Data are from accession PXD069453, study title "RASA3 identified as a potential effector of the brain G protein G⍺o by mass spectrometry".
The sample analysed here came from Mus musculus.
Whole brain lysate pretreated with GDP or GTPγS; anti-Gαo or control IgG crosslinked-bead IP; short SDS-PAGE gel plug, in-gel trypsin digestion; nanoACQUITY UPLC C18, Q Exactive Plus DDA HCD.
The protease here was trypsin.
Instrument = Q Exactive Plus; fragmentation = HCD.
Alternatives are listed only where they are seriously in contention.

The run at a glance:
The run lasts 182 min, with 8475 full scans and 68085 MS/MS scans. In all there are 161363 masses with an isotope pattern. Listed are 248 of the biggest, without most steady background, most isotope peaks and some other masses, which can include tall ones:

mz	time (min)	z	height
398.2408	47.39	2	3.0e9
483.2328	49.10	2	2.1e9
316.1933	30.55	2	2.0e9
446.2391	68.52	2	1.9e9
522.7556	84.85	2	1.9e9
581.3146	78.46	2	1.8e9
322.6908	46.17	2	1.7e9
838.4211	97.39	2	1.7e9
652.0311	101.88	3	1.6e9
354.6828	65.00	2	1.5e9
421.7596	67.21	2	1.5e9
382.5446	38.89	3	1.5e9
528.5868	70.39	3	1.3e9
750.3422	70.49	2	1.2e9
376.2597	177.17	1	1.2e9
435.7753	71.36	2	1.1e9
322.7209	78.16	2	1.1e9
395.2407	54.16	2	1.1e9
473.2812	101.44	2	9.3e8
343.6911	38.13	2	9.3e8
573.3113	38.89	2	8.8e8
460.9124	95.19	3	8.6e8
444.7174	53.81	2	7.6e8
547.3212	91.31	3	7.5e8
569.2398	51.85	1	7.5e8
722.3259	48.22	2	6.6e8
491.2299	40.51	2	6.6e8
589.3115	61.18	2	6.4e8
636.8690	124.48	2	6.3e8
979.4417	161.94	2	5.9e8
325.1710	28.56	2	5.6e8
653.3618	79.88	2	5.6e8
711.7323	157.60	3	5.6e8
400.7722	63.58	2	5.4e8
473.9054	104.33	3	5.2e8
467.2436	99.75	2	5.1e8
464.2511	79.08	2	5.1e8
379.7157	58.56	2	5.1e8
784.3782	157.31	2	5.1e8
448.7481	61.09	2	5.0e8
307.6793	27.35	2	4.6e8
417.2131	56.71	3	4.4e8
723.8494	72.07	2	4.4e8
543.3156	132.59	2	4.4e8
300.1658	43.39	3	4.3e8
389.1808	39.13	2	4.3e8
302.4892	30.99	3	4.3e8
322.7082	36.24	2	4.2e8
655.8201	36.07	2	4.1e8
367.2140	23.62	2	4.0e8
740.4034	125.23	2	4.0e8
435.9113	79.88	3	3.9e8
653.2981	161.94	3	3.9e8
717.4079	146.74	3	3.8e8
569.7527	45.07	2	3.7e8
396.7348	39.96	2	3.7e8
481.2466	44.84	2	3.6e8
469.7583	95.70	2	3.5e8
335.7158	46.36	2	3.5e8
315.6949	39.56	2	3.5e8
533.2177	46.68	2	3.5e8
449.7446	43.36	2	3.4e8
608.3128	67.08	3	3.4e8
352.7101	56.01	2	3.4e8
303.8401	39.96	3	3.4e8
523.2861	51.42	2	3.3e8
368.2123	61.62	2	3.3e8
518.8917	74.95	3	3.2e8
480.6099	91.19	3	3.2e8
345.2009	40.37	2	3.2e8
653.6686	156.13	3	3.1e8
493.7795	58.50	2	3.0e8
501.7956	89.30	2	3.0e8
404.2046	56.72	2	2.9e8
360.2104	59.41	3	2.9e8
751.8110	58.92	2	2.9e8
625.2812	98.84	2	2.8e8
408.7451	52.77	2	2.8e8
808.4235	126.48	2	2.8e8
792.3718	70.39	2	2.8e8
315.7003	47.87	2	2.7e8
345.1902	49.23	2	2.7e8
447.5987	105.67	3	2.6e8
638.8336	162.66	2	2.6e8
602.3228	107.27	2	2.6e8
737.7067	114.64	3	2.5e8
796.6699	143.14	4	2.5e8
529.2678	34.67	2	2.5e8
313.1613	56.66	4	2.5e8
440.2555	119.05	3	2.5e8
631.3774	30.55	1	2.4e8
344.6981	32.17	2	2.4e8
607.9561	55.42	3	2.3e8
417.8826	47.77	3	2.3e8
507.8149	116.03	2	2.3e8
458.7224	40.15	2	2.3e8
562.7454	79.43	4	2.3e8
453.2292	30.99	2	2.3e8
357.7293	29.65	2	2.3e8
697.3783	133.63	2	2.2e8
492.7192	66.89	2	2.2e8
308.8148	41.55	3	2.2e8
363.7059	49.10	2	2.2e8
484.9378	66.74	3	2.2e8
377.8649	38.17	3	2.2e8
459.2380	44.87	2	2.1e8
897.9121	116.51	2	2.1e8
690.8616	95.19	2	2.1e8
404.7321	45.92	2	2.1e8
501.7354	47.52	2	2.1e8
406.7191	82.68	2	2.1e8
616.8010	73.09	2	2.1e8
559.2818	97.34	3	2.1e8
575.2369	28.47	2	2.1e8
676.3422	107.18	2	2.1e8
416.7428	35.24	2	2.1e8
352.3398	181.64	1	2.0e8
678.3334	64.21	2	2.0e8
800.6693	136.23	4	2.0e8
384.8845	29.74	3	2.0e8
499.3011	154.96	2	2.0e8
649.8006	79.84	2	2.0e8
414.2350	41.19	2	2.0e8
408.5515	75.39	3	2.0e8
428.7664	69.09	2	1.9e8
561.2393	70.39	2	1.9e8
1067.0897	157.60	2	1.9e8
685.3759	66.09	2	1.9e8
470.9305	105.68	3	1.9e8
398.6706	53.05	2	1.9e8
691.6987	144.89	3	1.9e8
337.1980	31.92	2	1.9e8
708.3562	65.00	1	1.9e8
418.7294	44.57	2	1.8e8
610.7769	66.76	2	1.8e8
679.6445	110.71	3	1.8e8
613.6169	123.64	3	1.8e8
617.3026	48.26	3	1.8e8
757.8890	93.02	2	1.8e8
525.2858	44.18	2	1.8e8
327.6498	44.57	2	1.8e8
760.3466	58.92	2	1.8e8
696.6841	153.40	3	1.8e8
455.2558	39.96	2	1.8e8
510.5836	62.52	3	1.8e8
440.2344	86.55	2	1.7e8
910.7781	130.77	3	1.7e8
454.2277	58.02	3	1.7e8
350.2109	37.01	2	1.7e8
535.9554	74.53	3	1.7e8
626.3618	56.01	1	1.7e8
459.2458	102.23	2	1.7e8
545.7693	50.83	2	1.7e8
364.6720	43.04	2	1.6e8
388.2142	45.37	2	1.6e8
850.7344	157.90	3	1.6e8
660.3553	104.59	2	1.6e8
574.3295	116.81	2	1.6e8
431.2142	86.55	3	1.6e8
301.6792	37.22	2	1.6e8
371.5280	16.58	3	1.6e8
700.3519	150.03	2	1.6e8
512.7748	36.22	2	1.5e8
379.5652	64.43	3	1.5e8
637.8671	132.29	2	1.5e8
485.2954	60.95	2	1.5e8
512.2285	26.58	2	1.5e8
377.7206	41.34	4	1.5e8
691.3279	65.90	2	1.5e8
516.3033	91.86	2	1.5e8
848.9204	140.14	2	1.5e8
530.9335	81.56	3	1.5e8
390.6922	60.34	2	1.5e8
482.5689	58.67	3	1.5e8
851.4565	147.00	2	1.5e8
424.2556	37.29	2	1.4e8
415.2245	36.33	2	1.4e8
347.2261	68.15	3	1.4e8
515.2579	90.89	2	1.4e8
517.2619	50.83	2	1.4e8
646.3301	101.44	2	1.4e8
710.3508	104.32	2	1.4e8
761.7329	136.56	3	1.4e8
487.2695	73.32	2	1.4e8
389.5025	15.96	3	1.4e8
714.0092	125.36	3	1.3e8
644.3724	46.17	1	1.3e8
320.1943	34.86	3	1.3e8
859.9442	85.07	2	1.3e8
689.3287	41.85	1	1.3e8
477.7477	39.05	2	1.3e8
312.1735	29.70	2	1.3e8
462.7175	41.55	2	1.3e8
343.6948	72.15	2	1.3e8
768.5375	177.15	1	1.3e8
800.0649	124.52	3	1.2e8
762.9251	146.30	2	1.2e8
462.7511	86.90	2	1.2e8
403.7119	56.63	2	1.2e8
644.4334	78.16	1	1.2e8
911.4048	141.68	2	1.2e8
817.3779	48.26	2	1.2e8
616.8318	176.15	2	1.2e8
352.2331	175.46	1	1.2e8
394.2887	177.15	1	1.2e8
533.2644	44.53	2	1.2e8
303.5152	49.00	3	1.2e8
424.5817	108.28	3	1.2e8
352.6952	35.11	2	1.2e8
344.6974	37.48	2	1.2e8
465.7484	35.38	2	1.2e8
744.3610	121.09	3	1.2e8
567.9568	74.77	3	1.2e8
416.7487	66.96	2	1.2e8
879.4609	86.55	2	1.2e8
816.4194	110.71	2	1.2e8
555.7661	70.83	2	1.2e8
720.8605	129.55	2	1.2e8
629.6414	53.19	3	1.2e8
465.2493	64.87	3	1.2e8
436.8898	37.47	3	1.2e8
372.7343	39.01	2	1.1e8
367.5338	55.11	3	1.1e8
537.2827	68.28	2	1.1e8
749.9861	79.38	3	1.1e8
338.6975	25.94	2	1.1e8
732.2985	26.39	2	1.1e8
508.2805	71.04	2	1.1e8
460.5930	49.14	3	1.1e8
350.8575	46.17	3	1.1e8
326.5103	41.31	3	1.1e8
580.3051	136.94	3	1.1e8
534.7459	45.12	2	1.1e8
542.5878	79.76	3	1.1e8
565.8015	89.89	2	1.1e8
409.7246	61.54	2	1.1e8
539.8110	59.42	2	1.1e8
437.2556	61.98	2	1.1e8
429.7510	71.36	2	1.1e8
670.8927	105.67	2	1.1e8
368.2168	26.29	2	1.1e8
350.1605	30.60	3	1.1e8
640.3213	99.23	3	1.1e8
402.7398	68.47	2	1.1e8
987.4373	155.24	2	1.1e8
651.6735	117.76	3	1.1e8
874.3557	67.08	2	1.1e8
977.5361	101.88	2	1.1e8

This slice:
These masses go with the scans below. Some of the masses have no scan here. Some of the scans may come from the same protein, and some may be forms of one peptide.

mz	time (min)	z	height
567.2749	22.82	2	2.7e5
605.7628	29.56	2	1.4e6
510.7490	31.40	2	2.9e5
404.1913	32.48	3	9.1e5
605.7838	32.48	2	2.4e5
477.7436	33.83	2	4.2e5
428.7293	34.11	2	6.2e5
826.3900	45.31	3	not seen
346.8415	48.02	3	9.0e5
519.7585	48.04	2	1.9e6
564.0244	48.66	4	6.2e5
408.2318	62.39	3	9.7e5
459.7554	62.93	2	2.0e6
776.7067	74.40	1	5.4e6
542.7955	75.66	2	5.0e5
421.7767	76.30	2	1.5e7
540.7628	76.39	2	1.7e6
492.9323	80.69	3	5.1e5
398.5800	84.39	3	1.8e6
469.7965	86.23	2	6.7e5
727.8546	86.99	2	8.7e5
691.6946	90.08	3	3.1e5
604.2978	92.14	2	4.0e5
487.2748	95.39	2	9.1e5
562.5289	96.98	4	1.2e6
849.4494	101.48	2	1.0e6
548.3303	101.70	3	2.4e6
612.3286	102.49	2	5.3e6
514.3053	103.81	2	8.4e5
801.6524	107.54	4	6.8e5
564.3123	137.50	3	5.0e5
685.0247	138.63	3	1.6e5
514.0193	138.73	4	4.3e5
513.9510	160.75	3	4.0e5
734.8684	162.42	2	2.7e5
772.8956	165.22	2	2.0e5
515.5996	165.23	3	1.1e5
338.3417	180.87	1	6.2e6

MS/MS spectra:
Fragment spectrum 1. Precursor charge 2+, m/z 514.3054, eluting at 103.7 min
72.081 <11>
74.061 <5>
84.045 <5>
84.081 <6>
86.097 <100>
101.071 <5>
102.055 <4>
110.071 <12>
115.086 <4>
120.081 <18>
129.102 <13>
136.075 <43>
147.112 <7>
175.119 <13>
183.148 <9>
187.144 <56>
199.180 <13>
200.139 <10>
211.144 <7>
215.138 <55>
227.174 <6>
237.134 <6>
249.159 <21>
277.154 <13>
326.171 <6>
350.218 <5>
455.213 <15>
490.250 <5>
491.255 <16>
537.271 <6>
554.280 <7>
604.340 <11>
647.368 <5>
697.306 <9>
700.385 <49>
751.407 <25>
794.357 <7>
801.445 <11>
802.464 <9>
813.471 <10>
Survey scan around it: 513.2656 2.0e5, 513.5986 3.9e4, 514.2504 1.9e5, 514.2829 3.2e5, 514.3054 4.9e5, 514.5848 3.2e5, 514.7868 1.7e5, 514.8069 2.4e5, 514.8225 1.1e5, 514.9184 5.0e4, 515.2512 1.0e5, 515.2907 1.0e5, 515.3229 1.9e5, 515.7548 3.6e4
Explained peaks: 147.112 -> y1; 490.250 -> y4; 700.385 -> y6; 813.471 -> y7; 215.138 -> b2; 129.102 -> y1-H2O; 74.061 -> a1; 187.144 -> a2; 183.148 -> int IP-CO; 199.180 -> int LI-CO; 211.144 -> int IP; 227.174 -> int LI; 326.171 -> int PLD; 455.213 -> int PLDE; 554.280 -> int PLDEV; 72.081 -> immonium V; 84.045 -> immonium E-H2O; 84.081 -> immonium K-NH3; 86.097 -> immonium L/I; 102.055 -> immonium E
Candidate: TLIPLDEVK
Probability: 0.99
Protein: Importin-4 (Ipo4, Q8VI75)

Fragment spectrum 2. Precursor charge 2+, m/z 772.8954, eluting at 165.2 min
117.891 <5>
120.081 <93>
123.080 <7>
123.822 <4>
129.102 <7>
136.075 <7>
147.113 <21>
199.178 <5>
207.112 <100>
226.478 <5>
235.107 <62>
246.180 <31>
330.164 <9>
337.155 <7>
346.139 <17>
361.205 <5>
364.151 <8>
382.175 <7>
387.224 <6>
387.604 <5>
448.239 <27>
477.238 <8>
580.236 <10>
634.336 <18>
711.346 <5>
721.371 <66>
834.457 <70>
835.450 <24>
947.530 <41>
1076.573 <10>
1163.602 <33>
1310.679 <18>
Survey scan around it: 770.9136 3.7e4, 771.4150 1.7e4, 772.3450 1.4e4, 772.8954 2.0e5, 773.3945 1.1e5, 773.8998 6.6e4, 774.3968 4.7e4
Explained peaks: 147.113 -> y1; 246.180 -> y2; 361.205 -> y3; 448.239 -> y4; 634.336 -> y6; 721.371 -> y7; 834.457 -> y8; 947.530 -> y9; 1076.573 -> y10; 1163.602 -> y11; 1310.679 -> y12; 235.107 -> b2; 382.175 -> b3; 711.346 -> b6; 129.102 -> y1-H2O; 580.236 -> b5-H2O; 207.112 -> a2; 330.164 -> int SEI; 346.139 -> int FSE-H2O; 364.151 -> int FSE; 387.224 -> int ISSV; 120.081 -> immonium F
Candidate: SFFSEIISSVSDVK
Probability: 0.99
Protein: Serine/threonine-protein phosphatase 2A 55 kDa regulatory subunit B gamma isoform (Ppp2r2c, Q8BG02)

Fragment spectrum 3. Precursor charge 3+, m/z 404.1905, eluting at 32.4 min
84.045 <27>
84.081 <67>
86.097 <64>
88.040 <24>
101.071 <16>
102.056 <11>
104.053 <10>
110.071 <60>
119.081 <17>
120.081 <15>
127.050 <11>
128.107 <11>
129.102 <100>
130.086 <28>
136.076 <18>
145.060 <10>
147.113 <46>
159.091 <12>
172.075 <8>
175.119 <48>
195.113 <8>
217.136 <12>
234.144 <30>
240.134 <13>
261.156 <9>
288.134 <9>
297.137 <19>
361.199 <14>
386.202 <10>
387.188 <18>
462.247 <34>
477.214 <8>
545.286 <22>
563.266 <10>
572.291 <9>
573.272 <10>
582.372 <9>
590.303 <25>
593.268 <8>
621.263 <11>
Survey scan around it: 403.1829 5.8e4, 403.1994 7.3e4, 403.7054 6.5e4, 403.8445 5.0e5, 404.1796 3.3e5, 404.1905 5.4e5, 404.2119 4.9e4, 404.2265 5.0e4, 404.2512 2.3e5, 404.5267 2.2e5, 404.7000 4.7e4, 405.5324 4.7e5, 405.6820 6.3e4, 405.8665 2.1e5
Explained peaks: 175.119 -> y1; 361.199 -> y2; 462.247 -> y3; 590.303 -> y4; 240.134 -> b2; 621.263 -> b5; 572.291 -> y4-H2O; 573.272 -> y4-NH3; 477.214 -> y7-H2O++; 84.045 -> a1; 593.268 -> a5; 84.081 -> immonium K-NH3; 88.040 -> immonium D; 101.071 -> immonium Q; 102.056 -> immonium E; 110.071 -> immonium H; 159.091 -> immonium W
Candidate: [Gln->pyro-Glu]-QKEDHQTWR
Probability: 0.99
Protein: Solute carrier family 12 member 5 (Slc12a5, Q91V14)

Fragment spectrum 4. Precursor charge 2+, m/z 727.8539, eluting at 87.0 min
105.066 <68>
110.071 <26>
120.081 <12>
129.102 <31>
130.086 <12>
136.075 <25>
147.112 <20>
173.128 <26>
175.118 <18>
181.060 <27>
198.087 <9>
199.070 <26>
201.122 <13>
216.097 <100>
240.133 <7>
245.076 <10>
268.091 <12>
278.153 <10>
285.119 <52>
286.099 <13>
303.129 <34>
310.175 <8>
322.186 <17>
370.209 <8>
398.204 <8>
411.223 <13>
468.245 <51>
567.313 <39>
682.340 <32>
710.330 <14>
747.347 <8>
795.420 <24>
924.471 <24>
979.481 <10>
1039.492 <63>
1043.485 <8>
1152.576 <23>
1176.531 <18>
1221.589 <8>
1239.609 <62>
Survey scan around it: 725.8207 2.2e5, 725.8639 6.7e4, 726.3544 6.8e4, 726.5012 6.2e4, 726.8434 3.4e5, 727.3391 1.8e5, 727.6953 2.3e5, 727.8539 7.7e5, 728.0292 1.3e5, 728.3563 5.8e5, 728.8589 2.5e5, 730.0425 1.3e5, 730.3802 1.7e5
Explained peaks: 147.112 -> y1; 310.175 -> y2; 411.223 -> y3; 468.245 -> y4; 567.313 -> y5; 682.340 -> y6; 795.420 -> y7; 924.471 -> y8; 1039.492 -> y9; 1152.576 -> y10; 1239.609 -> y11; 216.097 -> b2; 303.129 -> b3; 129.102 -> y1-H2O; 130.086 -> y1-NH3; 1221.589 -> y11-H2O; 198.087 -> b2-H2O; 199.070 -> b2-NH3; 285.119 -> b3-H2O; 286.099 -> b3-NH3; 398.204 -> b4-H2O; 173.128 -> int SI-CO; 201.122 -> int SI; 245.076 -> int DE; 136.075 -> immonium Y
Candidate: SQSIDEIDVGTYK
Probability: 0.99
Protein: Leucine-rich repeat-containing protein 7 (Lrrc7, Q80TE7)

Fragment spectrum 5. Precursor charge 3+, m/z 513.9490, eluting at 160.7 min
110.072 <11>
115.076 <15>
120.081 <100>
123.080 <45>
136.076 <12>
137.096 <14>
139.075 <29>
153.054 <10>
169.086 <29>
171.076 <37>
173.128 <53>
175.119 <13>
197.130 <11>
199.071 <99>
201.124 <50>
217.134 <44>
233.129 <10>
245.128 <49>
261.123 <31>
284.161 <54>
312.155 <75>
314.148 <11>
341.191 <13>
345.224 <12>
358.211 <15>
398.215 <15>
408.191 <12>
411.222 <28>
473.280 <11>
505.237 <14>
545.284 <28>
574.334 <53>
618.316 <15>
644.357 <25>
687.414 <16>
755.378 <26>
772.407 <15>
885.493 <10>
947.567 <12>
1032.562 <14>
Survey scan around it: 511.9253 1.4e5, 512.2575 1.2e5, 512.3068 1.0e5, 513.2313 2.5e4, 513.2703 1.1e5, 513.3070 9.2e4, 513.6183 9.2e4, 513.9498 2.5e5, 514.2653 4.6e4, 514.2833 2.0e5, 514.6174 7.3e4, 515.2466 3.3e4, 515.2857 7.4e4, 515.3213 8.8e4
Explained peaks: 341.191 -> y3; 398.215 -> y4; 545.284 -> y5; 644.357 -> y6; 772.407 -> y7; 885.493 -> y8; 1032.562 -> y9; 199.071 -> b2; 312.155 -> b3; 411.222 -> b4; 755.378 -> y7-NH3; 171.076 -> a2; 284.161 -> a3; 197.130 -> int VP; 217.134 -> int PF-CO; 245.128 -> int PF; 358.211 -> int PFL; 110.072 -> immonium H; 120.081 -> immonium F
Candidate: [Delta:H(2)C(2)]-DGIVPFLQVFGHGK
Probability: 0.85
Protein: Solute carrier family 12 member 5 (Slc12a5, Q91V14)

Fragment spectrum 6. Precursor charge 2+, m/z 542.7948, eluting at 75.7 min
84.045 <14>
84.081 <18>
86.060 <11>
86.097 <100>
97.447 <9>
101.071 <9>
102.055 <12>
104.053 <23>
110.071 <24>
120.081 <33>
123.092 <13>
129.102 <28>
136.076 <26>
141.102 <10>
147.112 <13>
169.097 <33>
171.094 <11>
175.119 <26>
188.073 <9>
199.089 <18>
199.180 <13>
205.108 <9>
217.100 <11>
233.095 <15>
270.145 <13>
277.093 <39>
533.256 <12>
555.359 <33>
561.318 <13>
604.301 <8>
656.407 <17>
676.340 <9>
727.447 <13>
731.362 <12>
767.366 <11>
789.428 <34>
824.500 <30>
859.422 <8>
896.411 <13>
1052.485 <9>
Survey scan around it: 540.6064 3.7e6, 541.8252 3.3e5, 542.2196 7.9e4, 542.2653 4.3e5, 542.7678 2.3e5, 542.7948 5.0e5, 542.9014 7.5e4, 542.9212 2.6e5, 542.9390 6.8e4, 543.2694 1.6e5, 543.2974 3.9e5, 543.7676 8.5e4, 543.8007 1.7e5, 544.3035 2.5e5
Explained peaks: 175.119 -> y1; 555.359 -> y5; 656.407 -> y6; 727.447 -> y7; 824.500 -> y8; 233.095 -> a2; 270.145 -> int PAT; 84.045 -> immonium E-H2O; 86.097 -> immonium L/I; 102.055 -> immonium E; 104.053 -> immonium M
Candidate: MEPATPLAVR
Probability: 0.99
Protein: Rab3 GTPase-activating protein non-catalytic subunit (Rab3gap2, Q8BMG7)

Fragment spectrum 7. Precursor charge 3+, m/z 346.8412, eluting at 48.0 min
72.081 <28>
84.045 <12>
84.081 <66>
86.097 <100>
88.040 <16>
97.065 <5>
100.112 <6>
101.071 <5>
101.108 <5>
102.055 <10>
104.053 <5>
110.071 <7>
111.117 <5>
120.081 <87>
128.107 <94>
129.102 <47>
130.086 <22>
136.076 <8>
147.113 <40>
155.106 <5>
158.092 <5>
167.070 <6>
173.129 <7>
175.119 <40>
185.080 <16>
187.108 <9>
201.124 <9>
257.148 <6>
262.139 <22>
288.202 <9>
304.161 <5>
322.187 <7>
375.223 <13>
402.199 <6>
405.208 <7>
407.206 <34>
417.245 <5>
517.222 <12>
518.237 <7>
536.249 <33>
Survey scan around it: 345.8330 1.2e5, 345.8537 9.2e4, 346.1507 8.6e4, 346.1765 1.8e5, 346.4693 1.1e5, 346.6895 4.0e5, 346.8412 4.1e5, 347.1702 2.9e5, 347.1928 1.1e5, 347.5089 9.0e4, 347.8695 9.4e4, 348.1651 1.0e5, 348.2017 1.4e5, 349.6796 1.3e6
Explained peaks: 147.113 -> y1; 262.139 -> y2; 375.223 -> y3; 402.199 -> b4; 517.222 -> b5; 129.102 -> y1-H2O; 130.086 -> y1-NH3; 101.108 -> a1; 84.081 -> immonium K-NH3; 86.097 -> immonium L/I; 88.040 -> immonium D; 120.081 -> immonium F
Candidate: KSADDFIDK
Probability: 0.99
Protein: Nck-associated protein 1 (Nckap1, P28660)

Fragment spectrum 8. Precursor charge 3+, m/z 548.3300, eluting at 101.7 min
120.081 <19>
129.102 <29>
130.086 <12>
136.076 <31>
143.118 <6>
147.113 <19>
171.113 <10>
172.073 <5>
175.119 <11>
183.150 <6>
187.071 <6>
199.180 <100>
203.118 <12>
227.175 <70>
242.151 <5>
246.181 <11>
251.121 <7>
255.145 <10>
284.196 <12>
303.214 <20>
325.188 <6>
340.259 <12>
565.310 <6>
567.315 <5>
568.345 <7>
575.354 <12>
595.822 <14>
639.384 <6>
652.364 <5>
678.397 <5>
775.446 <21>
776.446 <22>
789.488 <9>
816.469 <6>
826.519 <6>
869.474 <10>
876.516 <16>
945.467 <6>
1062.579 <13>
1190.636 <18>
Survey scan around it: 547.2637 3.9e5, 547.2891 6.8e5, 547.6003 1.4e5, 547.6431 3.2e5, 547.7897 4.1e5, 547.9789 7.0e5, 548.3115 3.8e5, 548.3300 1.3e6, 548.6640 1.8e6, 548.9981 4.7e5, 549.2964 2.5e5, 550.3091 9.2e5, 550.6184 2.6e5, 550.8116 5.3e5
Explained peaks: 175.119 -> y1; 1190.636 -> y9; 595.822 -> y9++; 652.364 -> y10++; 227.175 -> b2; 340.259 -> b3; 199.180 -> a2
Candidate: LLIIKWC[Carbamidomethyl]ILESVR
Probability: 0.90
Protein: 24-hydroxycholesterol 7-alpha-hydroxylase (Cyp39a1, Q9JKJ9)

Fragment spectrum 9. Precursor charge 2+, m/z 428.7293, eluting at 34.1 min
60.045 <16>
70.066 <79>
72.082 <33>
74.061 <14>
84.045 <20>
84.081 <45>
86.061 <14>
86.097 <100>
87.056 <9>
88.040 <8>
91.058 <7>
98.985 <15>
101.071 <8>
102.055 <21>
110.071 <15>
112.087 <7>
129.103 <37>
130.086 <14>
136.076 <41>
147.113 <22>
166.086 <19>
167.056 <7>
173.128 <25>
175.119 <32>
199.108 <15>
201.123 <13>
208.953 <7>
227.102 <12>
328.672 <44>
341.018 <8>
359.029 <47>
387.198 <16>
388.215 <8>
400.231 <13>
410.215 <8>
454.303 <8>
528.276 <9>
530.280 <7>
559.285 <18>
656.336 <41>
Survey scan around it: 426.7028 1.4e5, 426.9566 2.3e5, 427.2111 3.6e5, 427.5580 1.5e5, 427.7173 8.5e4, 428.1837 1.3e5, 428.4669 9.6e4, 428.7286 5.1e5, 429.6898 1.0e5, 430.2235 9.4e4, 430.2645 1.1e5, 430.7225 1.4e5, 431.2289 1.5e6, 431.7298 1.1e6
Explained peaks: 175.119 -> y1; 559.285 -> y5; 656.336 -> y6; 328.672 -> y6++; 201.123 -> b2; 173.128 -> a2; 199.108 -> int PE-CO; 227.102 -> int PE; 60.045 -> immonium S; 70.066 -> immonium P; 74.061 -> immonium T; 84.045 -> immonium E-H2O; 86.097 -> immonium L/I; 102.055 -> immonium E; 112.087 -> immonium R-NH3
Candidate: LSPETGPR
Probability: 0.95
Protein: Plexin-A1 (Plxna1, P70206)

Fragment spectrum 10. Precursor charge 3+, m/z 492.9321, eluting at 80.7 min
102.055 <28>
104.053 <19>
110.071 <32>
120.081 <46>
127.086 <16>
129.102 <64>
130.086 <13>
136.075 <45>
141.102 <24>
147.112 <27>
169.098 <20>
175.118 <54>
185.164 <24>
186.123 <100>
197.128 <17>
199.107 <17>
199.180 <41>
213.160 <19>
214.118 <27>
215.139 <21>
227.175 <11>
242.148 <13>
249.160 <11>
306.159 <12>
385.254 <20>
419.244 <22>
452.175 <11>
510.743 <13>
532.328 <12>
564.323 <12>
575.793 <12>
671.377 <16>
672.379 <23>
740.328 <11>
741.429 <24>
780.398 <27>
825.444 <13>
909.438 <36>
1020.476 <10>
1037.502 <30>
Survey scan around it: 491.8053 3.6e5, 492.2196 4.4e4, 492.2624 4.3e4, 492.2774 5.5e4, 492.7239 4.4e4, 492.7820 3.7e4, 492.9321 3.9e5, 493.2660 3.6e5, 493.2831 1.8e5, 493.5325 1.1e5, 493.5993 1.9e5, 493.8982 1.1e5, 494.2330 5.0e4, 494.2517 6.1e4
Explained peaks: 147.112 -> y1; 564.323 -> y4; 780.398 -> y6; 909.438 -> y7; 1037.502 -> y8; 575.793 -> y9++; 214.118 -> b2; 129.102 -> y1-H2O; 130.086 -> y1-NH3; 1020.476 -> y8-NH3; 510.743 -> y8-NH3++; 186.123 -> a2; 102.055 -> immonium E; 120.081 -> immonium F
Candidate: NVLIQESENFRK
Probability: 0.99
Protein: Liprin-alpha-2 (Ppfia2, Q8BSS9)

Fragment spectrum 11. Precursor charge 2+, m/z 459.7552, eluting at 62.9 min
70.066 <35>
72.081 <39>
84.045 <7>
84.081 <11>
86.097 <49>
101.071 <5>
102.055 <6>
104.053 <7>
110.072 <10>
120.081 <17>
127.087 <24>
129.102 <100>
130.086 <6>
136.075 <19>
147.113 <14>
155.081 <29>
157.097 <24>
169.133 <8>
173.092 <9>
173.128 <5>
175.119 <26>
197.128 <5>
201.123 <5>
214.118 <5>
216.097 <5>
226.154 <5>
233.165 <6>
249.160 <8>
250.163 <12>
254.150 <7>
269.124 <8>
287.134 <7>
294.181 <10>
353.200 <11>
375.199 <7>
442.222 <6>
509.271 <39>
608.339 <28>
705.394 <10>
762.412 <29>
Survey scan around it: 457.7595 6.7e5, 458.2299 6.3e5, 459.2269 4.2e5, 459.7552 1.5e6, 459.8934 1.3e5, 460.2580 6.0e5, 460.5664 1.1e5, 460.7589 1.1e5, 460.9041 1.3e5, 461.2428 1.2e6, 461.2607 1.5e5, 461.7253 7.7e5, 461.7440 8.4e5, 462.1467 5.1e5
Explained peaks: 147.113 -> y1; 294.181 -> y2; 509.271 -> y4; 608.339 -> y5; 705.394 -> y6; 353.200 -> y6++; 762.412 -> y7; 157.097 -> b2; 214.118 -> b3; 130.086 -> y1-NH3; 129.102 -> a2; 127.087 -> int GP-CO; 155.081 -> int GP; 169.133 -> int PV-CO; 197.128 -> int PV; 216.097 -> int SQ; 254.150 -> int VGP; 70.066 -> immonium P; 72.081 -> immonium V; 84.045 -> immonium Q-NH3; 84.081 -> immonium K-NH3; 101.071 -> immonium Q; 120.081 -> immonium F
Candidate: GVGPVSQFK
Probability: 0.99
Protein: Rho GTPase-activating protein 21 (Arhgap21, Q6DFV3)

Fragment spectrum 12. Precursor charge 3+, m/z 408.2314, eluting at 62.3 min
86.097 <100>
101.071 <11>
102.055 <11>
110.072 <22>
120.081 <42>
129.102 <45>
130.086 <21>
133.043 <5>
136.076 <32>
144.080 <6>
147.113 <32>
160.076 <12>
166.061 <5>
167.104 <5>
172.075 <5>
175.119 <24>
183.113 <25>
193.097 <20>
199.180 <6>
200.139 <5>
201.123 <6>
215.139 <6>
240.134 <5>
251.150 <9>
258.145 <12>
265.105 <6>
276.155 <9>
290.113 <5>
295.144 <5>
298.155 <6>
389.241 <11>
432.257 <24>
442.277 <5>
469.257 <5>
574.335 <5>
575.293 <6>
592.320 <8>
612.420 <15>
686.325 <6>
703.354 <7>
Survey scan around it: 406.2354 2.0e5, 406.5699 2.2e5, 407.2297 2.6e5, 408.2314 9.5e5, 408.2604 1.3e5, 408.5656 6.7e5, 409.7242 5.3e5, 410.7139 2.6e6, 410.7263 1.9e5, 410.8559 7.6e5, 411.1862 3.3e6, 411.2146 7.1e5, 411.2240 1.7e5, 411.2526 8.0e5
Explained peaks: 147.113 -> y1; 276.155 -> y2; 389.241 -> y3; 240.134 -> b4++; 129.102 -> y1-H2O; 130.086 -> y1-NH3; 258.145 -> y2-H2O; 575.293 -> b5-H2O; 703.354 -> b6-H2O; 102.055 -> a1; 201.123 -> a2; 251.150 -> int IH; 86.097 -> immonium L/I; 101.071 -> immonium Q; 110.072 -> immonium H
Candidate: EVIHNQLLEK
Probability: 0.90
Protein: Prefoldin subunit 1 (Pfdn1, Q9CWM4)

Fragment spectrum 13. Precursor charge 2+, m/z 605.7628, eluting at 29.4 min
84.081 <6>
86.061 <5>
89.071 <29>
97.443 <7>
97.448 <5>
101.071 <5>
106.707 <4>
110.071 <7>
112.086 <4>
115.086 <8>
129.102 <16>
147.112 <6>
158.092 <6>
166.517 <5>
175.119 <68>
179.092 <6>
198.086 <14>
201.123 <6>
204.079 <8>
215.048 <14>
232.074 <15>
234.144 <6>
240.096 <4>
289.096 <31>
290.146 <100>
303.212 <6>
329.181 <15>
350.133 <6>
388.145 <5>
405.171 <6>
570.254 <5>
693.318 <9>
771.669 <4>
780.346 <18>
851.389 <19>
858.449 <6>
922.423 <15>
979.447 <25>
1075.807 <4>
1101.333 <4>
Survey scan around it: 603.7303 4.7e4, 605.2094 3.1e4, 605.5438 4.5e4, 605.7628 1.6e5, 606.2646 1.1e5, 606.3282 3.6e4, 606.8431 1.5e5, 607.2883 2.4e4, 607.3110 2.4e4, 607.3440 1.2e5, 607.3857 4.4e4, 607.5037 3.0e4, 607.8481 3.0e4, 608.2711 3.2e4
Explained peaks: 147.112 -> y1; 234.144 -> y2; 693.318 -> y6; 780.346 -> y7; 851.389 -> y8; 922.423 -> y9; 979.447 -> y10; 232.074 -> b2; 289.096 -> b3; 129.102 -> y1-H2O; 204.079 -> a2; 84.081 -> immonium K-NH3
Candidate: AC[Carbamidomethyl]GAASAC[Carbamidomethyl]EVSK
Probability: 0.99
Protein: Rho GTPase-activating protein 21 (Arhgap21, Q6DFV3)

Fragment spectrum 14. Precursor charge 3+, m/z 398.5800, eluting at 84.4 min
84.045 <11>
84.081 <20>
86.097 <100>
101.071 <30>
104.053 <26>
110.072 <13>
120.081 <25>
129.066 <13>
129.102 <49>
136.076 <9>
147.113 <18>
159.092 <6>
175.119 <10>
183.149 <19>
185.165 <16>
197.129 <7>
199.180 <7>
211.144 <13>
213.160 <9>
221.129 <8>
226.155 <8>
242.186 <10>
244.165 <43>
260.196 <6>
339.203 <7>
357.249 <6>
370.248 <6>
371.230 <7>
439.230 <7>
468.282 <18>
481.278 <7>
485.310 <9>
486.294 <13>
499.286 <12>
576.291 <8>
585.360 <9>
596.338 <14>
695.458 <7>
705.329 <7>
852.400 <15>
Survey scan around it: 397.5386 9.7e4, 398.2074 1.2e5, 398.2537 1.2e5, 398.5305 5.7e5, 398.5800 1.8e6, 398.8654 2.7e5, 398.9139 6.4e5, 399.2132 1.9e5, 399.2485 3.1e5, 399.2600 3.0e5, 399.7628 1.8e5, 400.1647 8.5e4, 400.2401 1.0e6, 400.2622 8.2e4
Explained peaks: 147.113 -> y1; 244.165 -> y2; 357.249 -> y3; 485.310 -> y4; 129.066 -> b2; 370.248 -> b4; 499.286 -> b5; 596.338 -> b6; 129.102 -> y1-H2O; 226.155 -> y2-H2O; 468.282 -> y4-NH3; 481.278 -> b5-H2O; 101.071 -> a2; 183.149 -> int PI-CO; 211.144 -> int PI; 242.186 -> int LK; 339.203 -> int PIQ; 371.230 -> int LKE; 84.045 -> immonium E-H2O; 84.081 -> immonium K-NH3; 86.097 -> immonium L/I
Candidate: GALKEPIQLPK
Probability: 0.99
Protein: Kalirin (Kalrn, A2CG49)

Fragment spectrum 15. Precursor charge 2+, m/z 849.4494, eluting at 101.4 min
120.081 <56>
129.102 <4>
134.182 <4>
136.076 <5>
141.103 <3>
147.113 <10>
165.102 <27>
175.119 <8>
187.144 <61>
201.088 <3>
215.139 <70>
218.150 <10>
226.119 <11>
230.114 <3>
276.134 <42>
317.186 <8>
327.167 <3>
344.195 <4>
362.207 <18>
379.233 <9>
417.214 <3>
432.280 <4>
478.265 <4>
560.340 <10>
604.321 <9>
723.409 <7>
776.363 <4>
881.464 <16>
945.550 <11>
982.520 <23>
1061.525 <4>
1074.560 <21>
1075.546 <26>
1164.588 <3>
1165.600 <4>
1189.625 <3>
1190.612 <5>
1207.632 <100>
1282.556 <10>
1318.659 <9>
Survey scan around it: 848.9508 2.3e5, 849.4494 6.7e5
Explained peaks: none
Candidate: unknown

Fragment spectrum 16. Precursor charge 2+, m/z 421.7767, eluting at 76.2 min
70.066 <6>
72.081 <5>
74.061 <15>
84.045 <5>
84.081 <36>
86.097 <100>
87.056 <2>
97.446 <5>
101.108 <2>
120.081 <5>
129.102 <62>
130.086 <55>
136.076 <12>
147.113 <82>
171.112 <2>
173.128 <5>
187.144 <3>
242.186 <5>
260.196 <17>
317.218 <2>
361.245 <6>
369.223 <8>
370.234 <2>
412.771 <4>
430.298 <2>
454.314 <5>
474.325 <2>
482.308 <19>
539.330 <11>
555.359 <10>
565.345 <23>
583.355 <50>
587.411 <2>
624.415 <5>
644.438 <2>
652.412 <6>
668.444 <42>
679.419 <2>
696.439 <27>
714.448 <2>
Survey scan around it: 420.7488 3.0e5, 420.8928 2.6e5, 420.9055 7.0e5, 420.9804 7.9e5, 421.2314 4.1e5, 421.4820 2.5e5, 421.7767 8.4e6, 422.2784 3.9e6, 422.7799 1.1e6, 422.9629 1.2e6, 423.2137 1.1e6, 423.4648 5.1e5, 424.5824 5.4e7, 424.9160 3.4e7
Explained peaks: 147.113 -> y1; 260.196 -> y2; 714.448 -> y7; 242.186 -> b2; 583.355 -> b6; 696.439 -> b7; 129.102 -> y1-H2O; 130.086 -> y1-NH3; 565.345 -> b6-H2O; 679.419 -> b7-NH3; 101.108 -> a1; 555.359 -> a6; 668.444 -> a7; 412.771 -> prec-H2O++; 72.081 -> immonium V; 84.081 -> immonium K-NH3; 86.097 -> immonium L/I; 87.056 -> immonium N
Candidate: KLAGNVLK
Probability: 0.50
Protein: Transcription factor HIVEP2 (Hivep2, Q3UHF7), if the peptide is right

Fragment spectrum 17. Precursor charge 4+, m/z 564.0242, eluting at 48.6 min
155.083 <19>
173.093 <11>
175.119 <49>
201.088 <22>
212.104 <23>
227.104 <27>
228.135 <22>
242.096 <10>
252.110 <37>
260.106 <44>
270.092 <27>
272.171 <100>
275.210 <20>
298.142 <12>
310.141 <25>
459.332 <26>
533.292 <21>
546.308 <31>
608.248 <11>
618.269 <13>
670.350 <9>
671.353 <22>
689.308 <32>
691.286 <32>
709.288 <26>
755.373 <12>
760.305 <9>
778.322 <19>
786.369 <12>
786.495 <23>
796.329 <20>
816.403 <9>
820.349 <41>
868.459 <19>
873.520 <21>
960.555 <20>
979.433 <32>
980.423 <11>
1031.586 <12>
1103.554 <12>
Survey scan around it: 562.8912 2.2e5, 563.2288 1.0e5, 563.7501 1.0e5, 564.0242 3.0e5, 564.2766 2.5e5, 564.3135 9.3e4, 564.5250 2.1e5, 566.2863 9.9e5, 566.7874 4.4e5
Explained peaks: 275.210 -> y2; 459.332 -> y4; 786.495 -> y9; 873.520 -> y10; 960.555 -> y11; 1031.586 -> y12; 252.110 -> b2; 608.248 -> b6; 709.288 -> b7; 796.329 -> b8; 691.286 -> b7-H2O; 778.322 -> b8-H2O; 228.135 -> int GVA; 298.142 -> int PEA
Candidate: NHPGSDTSPEAEASSGGGGVALKK
Probability: 0.90
Protein: Large neutral amino acids transporter small subunit 2 (Slc7a8, Q9QXW9)

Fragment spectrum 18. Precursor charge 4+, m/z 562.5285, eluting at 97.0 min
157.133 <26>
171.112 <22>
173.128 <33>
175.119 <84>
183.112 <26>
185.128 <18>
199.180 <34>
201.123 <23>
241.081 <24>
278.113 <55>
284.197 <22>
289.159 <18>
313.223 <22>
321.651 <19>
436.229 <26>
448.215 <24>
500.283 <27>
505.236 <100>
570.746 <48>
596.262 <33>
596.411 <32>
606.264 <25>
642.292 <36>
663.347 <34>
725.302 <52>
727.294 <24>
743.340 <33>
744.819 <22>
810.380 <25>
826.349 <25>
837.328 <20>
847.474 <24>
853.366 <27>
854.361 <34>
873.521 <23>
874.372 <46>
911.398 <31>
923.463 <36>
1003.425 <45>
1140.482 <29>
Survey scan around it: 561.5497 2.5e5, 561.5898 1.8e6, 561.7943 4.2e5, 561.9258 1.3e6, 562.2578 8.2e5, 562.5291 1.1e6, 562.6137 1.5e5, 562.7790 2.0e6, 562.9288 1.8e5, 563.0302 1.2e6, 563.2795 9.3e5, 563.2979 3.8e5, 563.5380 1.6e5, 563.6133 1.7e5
Explained peaks: 175.119 -> y1; 448.215 -> y4; 505.236 -> y5; 642.292 -> y6; 321.651 -> y6++; 743.340 -> y7; 1003.425 -> y9; 1140.482 -> y10; 570.746 -> y10++; 606.264 -> y11++; 744.819 -> y13++; 826.349 -> y14++; 911.398 -> y16++; 313.223 -> b3; 596.411 -> b6; 873.521 -> b8; 183.112 -> b2-NH3; 157.133 -> int AI-CO; 171.112 -> int IG; 185.128 -> int AI; 278.113 -> int YN; 284.197 -> int IIG
Candidate: KAIIGLYNYAHEMTHGASDR
Probability: 0.99
Protein: Nck-associated protein 1 (Nckap1, P28660)

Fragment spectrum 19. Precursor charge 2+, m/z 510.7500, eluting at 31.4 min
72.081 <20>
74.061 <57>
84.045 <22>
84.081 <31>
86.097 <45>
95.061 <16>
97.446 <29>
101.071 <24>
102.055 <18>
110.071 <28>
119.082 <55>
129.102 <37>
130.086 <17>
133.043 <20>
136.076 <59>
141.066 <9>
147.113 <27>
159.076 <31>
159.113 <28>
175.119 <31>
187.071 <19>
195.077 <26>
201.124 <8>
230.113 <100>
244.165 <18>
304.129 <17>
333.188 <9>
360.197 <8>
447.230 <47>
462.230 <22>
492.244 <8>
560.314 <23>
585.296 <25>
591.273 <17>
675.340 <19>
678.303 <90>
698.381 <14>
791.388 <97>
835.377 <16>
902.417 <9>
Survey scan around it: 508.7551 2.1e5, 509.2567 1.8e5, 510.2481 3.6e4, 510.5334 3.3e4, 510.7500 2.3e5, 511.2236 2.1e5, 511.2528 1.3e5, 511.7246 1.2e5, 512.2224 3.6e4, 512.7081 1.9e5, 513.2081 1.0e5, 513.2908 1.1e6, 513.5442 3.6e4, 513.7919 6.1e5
Explained peaks: 175.119 -> y1; 333.188 -> y3; 462.230 -> y4; 591.273 -> y5; 678.303 -> y6; 791.388 -> y7; 230.113 -> b2; 902.417 -> y8-NH3; 74.061 -> a1; 84.045 -> immonium E-H2O; 86.097 -> immonium L/I; 101.071 -> immonium Q; 102.055 -> immonium E
Candidate: TQLSEESAR
Probability: 0.99
Protein: HEAT repeat-containing protein 5B (Heatr5b, Q8C547)

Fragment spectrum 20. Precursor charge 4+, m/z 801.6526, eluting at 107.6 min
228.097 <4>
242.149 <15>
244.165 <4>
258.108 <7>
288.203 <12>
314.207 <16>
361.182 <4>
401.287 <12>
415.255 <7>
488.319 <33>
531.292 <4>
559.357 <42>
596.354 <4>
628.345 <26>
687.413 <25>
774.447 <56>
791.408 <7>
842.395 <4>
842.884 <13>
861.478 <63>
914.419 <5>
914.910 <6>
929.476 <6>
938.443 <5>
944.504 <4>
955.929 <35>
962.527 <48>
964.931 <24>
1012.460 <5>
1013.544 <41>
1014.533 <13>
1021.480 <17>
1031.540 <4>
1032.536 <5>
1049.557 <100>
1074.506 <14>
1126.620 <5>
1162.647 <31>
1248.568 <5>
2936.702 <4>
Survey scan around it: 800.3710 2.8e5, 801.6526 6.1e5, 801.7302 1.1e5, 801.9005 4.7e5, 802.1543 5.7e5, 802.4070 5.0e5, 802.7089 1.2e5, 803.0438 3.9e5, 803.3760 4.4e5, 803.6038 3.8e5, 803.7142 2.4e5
Explained peaks: 288.203 -> y2; 401.287 -> y3; 488.319 -> y4; 559.357 -> y5; 687.413 -> y6; 774.447 -> y7; 861.478 -> y8; 962.527 -> y9; 1049.557 -> y10; 1162.647 -> y11; 314.207 -> b3; 415.255 -> b4; 914.419 -> b17++; 964.931 -> b18++; 1021.480 -> b19++; 1031.540 -> y10-H2O; 1032.536 -> y10-NH3; 955.929 -> b18-H2O++
Candidate: SLLTQKPHC[Carbamidomethyl]EETGSDSGTLLSTSSQASLLR
Probability: 0.99
Protein: Rho GTPase-activating protein 21 (Arhgap21, Q6DFV3)

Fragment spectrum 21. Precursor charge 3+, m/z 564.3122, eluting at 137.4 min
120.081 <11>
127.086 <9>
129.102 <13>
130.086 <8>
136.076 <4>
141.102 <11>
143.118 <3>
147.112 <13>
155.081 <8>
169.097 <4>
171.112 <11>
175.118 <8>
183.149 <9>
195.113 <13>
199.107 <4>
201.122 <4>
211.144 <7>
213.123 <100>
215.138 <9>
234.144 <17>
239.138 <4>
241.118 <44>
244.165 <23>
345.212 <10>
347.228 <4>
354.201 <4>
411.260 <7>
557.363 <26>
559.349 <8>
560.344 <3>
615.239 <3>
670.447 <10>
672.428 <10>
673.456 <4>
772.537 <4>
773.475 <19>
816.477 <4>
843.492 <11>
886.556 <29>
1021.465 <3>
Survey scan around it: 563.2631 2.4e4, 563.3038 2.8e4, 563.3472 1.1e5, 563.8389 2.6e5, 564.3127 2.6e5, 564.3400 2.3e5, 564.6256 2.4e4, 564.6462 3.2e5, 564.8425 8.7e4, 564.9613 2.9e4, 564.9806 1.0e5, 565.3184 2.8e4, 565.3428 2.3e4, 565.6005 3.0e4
Explained peaks: 147.112 -> y1; 234.144 -> y2; 347.228 -> y3; 557.363 -> y5; 670.447 -> y6; 171.112 -> b2; 1021.465 -> b10; 129.102 -> y1-H2O; 130.086 -> y1-NH3; 143.118 -> a2
Candidate: LGPAAEMDHVIPLLSK
Probability: 0.90
Protein: Kalirin (Kalrn, A2CG49)

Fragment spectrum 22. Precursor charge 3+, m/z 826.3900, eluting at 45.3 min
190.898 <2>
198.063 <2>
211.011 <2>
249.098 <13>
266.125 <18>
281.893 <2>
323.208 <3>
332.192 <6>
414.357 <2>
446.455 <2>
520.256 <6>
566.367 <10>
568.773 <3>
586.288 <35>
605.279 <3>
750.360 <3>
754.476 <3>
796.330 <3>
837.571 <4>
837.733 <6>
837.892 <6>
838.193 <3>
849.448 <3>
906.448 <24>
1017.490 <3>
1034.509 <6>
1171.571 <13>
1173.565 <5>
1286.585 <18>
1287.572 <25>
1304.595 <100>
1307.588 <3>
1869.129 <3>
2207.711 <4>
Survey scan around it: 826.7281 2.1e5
Explained peaks: none
Candidate: no confident match

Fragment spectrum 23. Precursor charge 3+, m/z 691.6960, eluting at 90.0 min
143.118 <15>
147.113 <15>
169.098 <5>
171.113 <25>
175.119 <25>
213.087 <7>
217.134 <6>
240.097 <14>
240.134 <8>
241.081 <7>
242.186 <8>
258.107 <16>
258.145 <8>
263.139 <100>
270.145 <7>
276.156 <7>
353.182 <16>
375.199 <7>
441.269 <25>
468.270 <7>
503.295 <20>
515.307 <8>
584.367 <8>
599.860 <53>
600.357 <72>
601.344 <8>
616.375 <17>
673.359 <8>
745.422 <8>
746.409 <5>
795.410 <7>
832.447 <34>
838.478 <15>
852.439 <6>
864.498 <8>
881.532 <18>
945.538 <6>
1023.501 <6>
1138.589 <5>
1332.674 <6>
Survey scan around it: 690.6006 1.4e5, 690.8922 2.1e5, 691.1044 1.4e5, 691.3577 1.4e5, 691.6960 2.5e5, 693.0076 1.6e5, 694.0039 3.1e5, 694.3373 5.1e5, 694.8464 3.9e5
Explained peaks: 175.119 -> y1; 375.199 -> y3; 503.295 -> y4; 616.375 -> y5; 745.422 -> y6; 832.447 -> y7; 945.538 -> y8; 1332.674 -> y11; 795.410 -> y13++; 258.107 -> b2; 240.097 -> b2-H2O; 241.081 -> b2-NH3; 353.182 -> b3-H2O; 852.439 -> b7-H2O
Candidate: EQLLEKEEEISELKAER
Probability: 0.99
Protein: Liprin-alpha-2 (Ppfia2, Q8BSS9)

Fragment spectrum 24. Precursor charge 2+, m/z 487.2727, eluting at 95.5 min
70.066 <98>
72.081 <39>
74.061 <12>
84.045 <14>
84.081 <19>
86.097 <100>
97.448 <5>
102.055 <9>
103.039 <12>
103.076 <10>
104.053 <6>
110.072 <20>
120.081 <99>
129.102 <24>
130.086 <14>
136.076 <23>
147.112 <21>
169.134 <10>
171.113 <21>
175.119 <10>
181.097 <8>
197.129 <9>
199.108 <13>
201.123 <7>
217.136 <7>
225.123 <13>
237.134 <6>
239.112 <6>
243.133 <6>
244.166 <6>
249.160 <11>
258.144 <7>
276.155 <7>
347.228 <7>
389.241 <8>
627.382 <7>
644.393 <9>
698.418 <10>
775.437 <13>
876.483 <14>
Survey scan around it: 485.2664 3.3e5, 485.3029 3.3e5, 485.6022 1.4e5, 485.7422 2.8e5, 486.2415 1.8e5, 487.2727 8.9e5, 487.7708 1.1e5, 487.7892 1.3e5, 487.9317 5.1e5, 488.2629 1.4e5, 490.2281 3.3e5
Explained peaks: 147.112 -> y1; 276.155 -> y2; 389.241 -> y3; 644.393 -> y6; 775.437 -> y7; 876.483 -> y8; 199.108 -> b2; 129.102 -> y1-H2O; 130.086 -> y1-NH3; 258.144 -> y2-H2O; 181.097 -> b2-H2O; 171.113 -> a2; 225.123 -> int LE-H2O; 243.133 -> int LE; 70.066 -> immonium P; 74.061 -> immonium T; 84.045 -> immonium E-H2O; 84.081 -> immonium K-NH3; 86.097 -> immonium L/I; 102.055 -> immonium E; 104.053 -> immonium M
Candidate: PTMAALLEK
Probability: 0.99
Protein: Leucine-rich repeat-containing protein 7 (Lrrc7, Q80TE7)

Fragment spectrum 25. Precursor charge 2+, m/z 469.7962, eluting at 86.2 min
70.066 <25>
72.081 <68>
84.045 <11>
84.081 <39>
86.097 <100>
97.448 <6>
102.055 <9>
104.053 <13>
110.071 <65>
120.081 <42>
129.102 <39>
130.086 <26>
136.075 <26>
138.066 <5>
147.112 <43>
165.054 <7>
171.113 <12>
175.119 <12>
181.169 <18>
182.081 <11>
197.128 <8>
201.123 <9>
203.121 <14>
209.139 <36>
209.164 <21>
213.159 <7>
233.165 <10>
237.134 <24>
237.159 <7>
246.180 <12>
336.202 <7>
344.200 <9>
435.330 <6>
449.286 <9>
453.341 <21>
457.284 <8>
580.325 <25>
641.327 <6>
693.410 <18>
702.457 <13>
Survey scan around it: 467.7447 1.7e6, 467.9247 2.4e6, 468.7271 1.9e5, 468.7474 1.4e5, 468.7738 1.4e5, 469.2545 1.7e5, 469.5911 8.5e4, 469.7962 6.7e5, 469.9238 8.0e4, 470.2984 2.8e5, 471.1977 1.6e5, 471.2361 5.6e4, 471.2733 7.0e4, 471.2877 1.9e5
Explained peaks: 147.112 -> y1; 246.180 -> y2; 702.457 -> y6; 237.134 -> b2; 336.202 -> b3; 449.286 -> b4; 580.325 -> b5; 693.410 -> b6; 129.102 -> y1-H2O; 130.086 -> y1-NH3; 209.139 -> a2; 213.159 -> int VL; 344.200 -> int VLM; 457.284 -> int VLML; 72.081 -> immonium V; 84.081 -> immonium K-NH3; 86.097 -> immonium L/I; 104.053 -> immonium M; 110.071 -> immonium H
Candidate: HVVLMLVK
Probability: 0.99
Protein: Cortactin-binding protein 2 (Cttnbp2, B9EJA2)

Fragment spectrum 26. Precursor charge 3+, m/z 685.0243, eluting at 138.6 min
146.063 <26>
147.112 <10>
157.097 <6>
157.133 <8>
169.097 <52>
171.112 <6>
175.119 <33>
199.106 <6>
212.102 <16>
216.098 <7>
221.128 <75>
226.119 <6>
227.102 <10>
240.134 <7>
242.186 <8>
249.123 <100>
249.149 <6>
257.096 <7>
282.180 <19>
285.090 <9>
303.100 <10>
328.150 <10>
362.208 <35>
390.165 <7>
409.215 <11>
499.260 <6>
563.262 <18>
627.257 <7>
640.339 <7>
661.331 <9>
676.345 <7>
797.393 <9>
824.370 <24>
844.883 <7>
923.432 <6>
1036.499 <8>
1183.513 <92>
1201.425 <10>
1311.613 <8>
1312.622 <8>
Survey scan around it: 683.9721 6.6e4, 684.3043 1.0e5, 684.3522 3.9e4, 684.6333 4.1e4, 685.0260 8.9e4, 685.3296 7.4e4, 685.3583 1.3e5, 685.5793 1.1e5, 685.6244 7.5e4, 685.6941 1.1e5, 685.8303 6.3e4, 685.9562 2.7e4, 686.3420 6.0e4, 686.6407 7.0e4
Explained peaks: 175.119 -> y1; 409.215 -> y3; 824.370 -> y6; 1183.513 -> y9; 1311.613 -> y10; 249.123 -> b2; 362.208 -> b3; 221.128 -> a2; 169.097 -> int PA; 242.186 -> int IK; 282.180 -> int PAI; 1312.622 -> y10 isotope
Candidate: TFIVPAIKPFDHYDFSR
Probability: 0.90
Protein: Calmodulin-regulated spectrin-associated protein 2 (Camsap2, Q8C1B1)

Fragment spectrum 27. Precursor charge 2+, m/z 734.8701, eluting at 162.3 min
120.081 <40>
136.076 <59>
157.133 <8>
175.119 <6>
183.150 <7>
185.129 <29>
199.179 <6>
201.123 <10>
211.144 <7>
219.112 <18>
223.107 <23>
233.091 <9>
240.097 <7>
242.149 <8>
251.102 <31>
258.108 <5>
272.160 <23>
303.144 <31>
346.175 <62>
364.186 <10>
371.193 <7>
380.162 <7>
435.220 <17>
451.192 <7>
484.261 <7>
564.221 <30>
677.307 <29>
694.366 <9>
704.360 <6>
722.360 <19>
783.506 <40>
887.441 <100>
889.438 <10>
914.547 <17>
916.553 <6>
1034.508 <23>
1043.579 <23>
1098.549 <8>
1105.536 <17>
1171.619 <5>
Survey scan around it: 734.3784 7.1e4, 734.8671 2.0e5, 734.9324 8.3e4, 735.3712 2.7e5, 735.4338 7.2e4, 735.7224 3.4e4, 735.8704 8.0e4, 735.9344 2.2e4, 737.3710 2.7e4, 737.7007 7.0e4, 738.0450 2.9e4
Explained peaks: 303.144 -> y2; 564.221 -> y4; 677.307 -> y5; 887.441 -> y7; 1034.508 -> y8; 1105.536 -> y9; 251.102 -> b2; 364.186 -> b3; 435.220 -> b4; 233.091 -> b2-H2O; 346.175 -> b3-H2O; 223.107 -> a2; 157.133 -> int IA-CO; 183.150 -> int PL-CO; 185.129 -> int IA; 201.123 -> int SI; 211.144 -> int PL; 219.112 -> int AF; 272.160 -> int SIA; 722.360 -> int PLLC[Carbamidomethyl]TH; 120.081 -> immonium F; 136.076 -> immonium Y
Candidate: YSIAFPLLC[Carbamidomethyl]THF
Probability: 0.99
Protein: Nck-associated protein 1 (Nckap1, P28660)

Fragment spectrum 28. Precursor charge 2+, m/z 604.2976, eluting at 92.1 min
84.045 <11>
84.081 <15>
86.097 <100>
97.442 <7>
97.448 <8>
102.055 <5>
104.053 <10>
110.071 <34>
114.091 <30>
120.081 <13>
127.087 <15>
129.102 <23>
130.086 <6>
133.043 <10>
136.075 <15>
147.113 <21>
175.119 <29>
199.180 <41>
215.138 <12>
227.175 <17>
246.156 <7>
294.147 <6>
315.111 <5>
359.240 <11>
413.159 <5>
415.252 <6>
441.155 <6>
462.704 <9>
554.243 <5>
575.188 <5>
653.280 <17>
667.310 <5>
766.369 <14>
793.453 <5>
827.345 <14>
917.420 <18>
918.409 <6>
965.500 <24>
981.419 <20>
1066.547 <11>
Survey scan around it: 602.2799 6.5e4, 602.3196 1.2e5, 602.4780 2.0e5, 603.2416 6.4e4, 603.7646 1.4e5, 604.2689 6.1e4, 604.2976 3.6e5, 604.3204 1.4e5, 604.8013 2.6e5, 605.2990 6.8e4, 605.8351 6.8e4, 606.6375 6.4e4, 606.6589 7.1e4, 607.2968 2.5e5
Explained peaks: 147.113 -> y1; 294.147 -> y2; 667.310 -> y5; 827.345 -> y6; 462.704 -> y7++; 981.419 -> y8; 227.175 -> b2; 129.102 -> y1-H2O; 130.086 -> y1-NH3; 917.420 -> y8-CH4SO; 199.180 -> a2; 315.111 -> int GPC[Carbamidomethyl]; 84.045 -> immonium E-H2O; 84.081 -> immonium K-NH3; 86.097 -> immonium L/I; 102.055 -> immonium E; 104.053 -> immonium M; 133.043 -> immonium C(cam)
Candidate: LLGPC[Carbamidomethyl]MEIM[Oxidation]K
Probability: 0.95
Protein: cAMP-dependent protein kinase type II-beta regulatory subunit (Prkar2b, P31324)

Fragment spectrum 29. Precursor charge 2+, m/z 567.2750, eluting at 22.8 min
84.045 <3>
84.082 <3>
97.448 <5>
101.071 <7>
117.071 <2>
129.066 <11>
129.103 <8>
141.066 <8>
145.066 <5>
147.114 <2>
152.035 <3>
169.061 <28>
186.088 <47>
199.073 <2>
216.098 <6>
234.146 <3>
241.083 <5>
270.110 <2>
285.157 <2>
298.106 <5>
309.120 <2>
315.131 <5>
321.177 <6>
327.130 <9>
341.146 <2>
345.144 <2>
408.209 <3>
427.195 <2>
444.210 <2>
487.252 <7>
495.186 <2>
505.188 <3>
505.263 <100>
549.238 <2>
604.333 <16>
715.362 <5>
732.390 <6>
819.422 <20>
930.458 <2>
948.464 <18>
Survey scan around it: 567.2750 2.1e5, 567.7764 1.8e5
Explained peaks: 147.114 -> y1; 234.146 -> y2; 321.177 -> y3; 408.209 -> y4; 505.263 -> y5; 604.333 -> y6; 732.390 -> y7; 819.422 -> y8; 948.464 -> y9; 186.088 -> b2; 315.131 -> b3; 129.103 -> y1-H2O; 487.252 -> y5-H2O; 715.362 -> y7-NH3; 930.458 -> y9-H2O; 169.061 -> b2-NH3; 298.106 -> b3-NH3; 216.098 -> int SQ; 327.130 -> int QES-H2O; 345.144 -> int QES; 444.210 -> int ESQV; 84.045 -> immonium E-H2O; 84.082 -> immonium K-NH3; 101.071 -> immonium Q
Candidate: GQESQVPSSSK
Probability: 0.99
Protein: Protein phosphatase 1 regulatory subunit 12C (Ppp1r12c, Q3UMT1)

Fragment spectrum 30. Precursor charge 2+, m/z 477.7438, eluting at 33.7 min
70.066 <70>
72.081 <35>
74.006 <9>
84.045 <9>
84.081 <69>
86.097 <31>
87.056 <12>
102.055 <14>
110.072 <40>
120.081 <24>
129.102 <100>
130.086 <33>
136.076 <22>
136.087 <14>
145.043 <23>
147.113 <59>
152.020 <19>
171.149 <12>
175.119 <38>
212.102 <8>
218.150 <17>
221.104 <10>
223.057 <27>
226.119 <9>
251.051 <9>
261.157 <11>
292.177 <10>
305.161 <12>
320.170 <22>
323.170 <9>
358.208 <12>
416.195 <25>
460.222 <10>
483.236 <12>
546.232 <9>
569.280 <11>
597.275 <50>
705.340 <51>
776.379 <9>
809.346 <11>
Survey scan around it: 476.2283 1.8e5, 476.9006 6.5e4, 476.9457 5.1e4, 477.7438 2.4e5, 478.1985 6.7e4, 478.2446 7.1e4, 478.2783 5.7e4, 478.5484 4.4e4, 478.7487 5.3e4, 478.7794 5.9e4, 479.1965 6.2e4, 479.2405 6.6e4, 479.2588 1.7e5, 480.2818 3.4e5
Explained peaks: 147.113 -> y1; 261.157 -> y2; 358.208 -> y3; 221.104 -> b2; 320.170 -> b3; 483.236 -> b4; 597.275 -> b5; 129.102 -> y1-H2O; 130.086 -> y1-NH3; 136.087 -> a1; 292.177 -> a3; 569.280 -> a5; 212.102 -> int NP; 70.066 -> immonium P; 72.081 -> immonium V; 84.081 -> immonium K-NH3; 87.056 -> immonium N; 110.072 -> immonium H; 136.076 -> immonium Y
Candidate: [Delta:H(2)C(2)]-HGVYNPNK
Probability: 0.80
Protein: Malate dehydrogenase, mitochondrial (Mdh2, P08249), if the peptide is right

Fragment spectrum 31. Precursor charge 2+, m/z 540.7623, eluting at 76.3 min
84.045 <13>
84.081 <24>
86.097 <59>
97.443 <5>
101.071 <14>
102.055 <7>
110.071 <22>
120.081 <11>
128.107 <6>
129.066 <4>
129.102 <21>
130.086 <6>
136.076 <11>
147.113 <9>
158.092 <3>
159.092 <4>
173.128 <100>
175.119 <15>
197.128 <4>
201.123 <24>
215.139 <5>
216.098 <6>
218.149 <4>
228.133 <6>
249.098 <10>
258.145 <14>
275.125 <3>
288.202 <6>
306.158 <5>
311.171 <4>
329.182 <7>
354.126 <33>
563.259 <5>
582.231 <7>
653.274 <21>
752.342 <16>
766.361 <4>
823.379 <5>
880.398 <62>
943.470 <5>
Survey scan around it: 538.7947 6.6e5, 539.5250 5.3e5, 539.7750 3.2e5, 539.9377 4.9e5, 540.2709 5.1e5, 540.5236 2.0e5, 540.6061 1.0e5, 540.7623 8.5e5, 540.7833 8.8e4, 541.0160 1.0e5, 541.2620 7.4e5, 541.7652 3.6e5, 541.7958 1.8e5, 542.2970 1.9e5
Explained peaks: none
Candidate: no peptide assigned

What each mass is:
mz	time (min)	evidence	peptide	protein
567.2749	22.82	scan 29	GQESQVPSSSK	Ppp1r12c
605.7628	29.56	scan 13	AC[Carbamidomethyl]GAASAC[Carbamidomethyl]EVSK	Arhgap21
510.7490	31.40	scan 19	TQLSEESAR	Heatr5b
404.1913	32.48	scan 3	[Gln->pyro-Glu]-QKEDHQTWR	Slc12a5
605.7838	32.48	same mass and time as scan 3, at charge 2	[Gln->pyro-Glu]-QKEDHQTWR	Slc12a5
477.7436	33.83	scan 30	[Delta:H(2)C(2)]-HGVYNPNK (uncertain)	Mdh2, if the peptide is right
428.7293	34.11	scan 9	LSPETGPR	Plxna1
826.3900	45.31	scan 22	unknown	-
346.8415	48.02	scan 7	KSADDFIDK	Nckap1
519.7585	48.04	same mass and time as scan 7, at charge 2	KSADDFIDK	Nckap1
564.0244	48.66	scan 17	NHPGSDTSPEAEASSGGGGVALKK	Slc7a8
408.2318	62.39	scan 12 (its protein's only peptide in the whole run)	EVIHNQLLEK	Pfdn1 (rests on one peptide)
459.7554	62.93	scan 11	GVGPVSQFK	Arhgap21
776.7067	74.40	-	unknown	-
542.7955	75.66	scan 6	MEPATPLAVR	Rab3gap2
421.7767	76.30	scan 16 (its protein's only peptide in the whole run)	KLAGNVLK (only a guess)	Hivep2, if the peptide is right (rests on one peptide)
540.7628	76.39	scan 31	unknown	-
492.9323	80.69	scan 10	NVLIQESENFRK	Ppfia2
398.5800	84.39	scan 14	GALKEPIQLPK	Kalrn
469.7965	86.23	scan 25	HVVLMLVK	Cttnbp2
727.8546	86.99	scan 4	SQSIDEIDVGTYK	Lrrc7
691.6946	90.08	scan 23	EQLLEKEEEISELKAER	Ppfia2
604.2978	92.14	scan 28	LLGPC[Carbamidomethyl]MEIM[Oxidation]K	Prkar2b
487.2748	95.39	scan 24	PTMAALLEK	Lrrc7
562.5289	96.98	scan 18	KAIIGLYNYAHEMTHGASDR	Nckap1
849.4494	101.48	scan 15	unknown	-
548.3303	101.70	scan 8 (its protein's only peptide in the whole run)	LLIIKWC[Carbamidomethyl]ILESVR	Cyp39a1 (rests on one peptide)
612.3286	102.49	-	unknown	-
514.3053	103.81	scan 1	TLIPLDEVK	Ipo4
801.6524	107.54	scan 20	SLLTQKPHC[Carbamidomethyl]EETGSDSGTLLSTSSQASLLR	Arhgap21
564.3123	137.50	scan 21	LGPAAEMDHVIPLLSK	Kalrn
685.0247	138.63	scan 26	TFIVPAIKPFDHYDFSR	Camsap2
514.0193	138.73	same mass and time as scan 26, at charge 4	TFIVPAIKPFDHYDFSR	Camsap2
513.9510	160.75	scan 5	[Delta:H(2)C(2)]-DGIVPFLQVFGHGK	Slc12a5
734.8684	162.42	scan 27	YSIAFPLLC[Carbamidomethyl]THF	Nckap1
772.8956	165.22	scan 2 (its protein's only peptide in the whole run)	SFFSEIISSVSDVK	Ppp2r2c (rests on one peptide)
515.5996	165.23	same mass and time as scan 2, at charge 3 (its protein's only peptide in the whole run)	SFFSEIISSVSDVK	Ppp2r2c (rests on one peptide)
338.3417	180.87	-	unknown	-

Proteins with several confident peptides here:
- Scans 3 and 5: 2 peptides of Solute carrier family 12 member 5 (Slc12a5, Q91V14). These scans cover residues 539-552 and 804-812 of its 1138 residues.
- Scans 4 and 24: 2 peptides of Leucine-rich repeat-containing protein 7 (Lrrc7, Q80TE7). These scans cover residues 947-959 and 1222-1230 of its 1490 residues.
- Scans 7, 18 and 27: 3 peptides of Nck-associated protein 1 (Nckap1, P28660). These scans cover residues 154-173, 395-403 and 565-576 of its 1128 residues.
- Scans 10 and 23: 2 peptides of Liprin-alpha-2 (Ppfia2, Q8BSS9). These scans cover residues 115-131 and 495-506 of its 1257 residues.
- Scans 11, 13 and 20: 3 peptides of Rho GTPase-activating protein 21 (Arhgap21, Q6DFV3). These scans cover residues 19-30, 570-578 and 1518-1547 of its 1945 residues.
- Scans 14 and 21: 2 peptides of Kalirin (Kalrn, A2CG49). These scans cover residues 1012-1027 and 1561-1571 of its 2964 residues.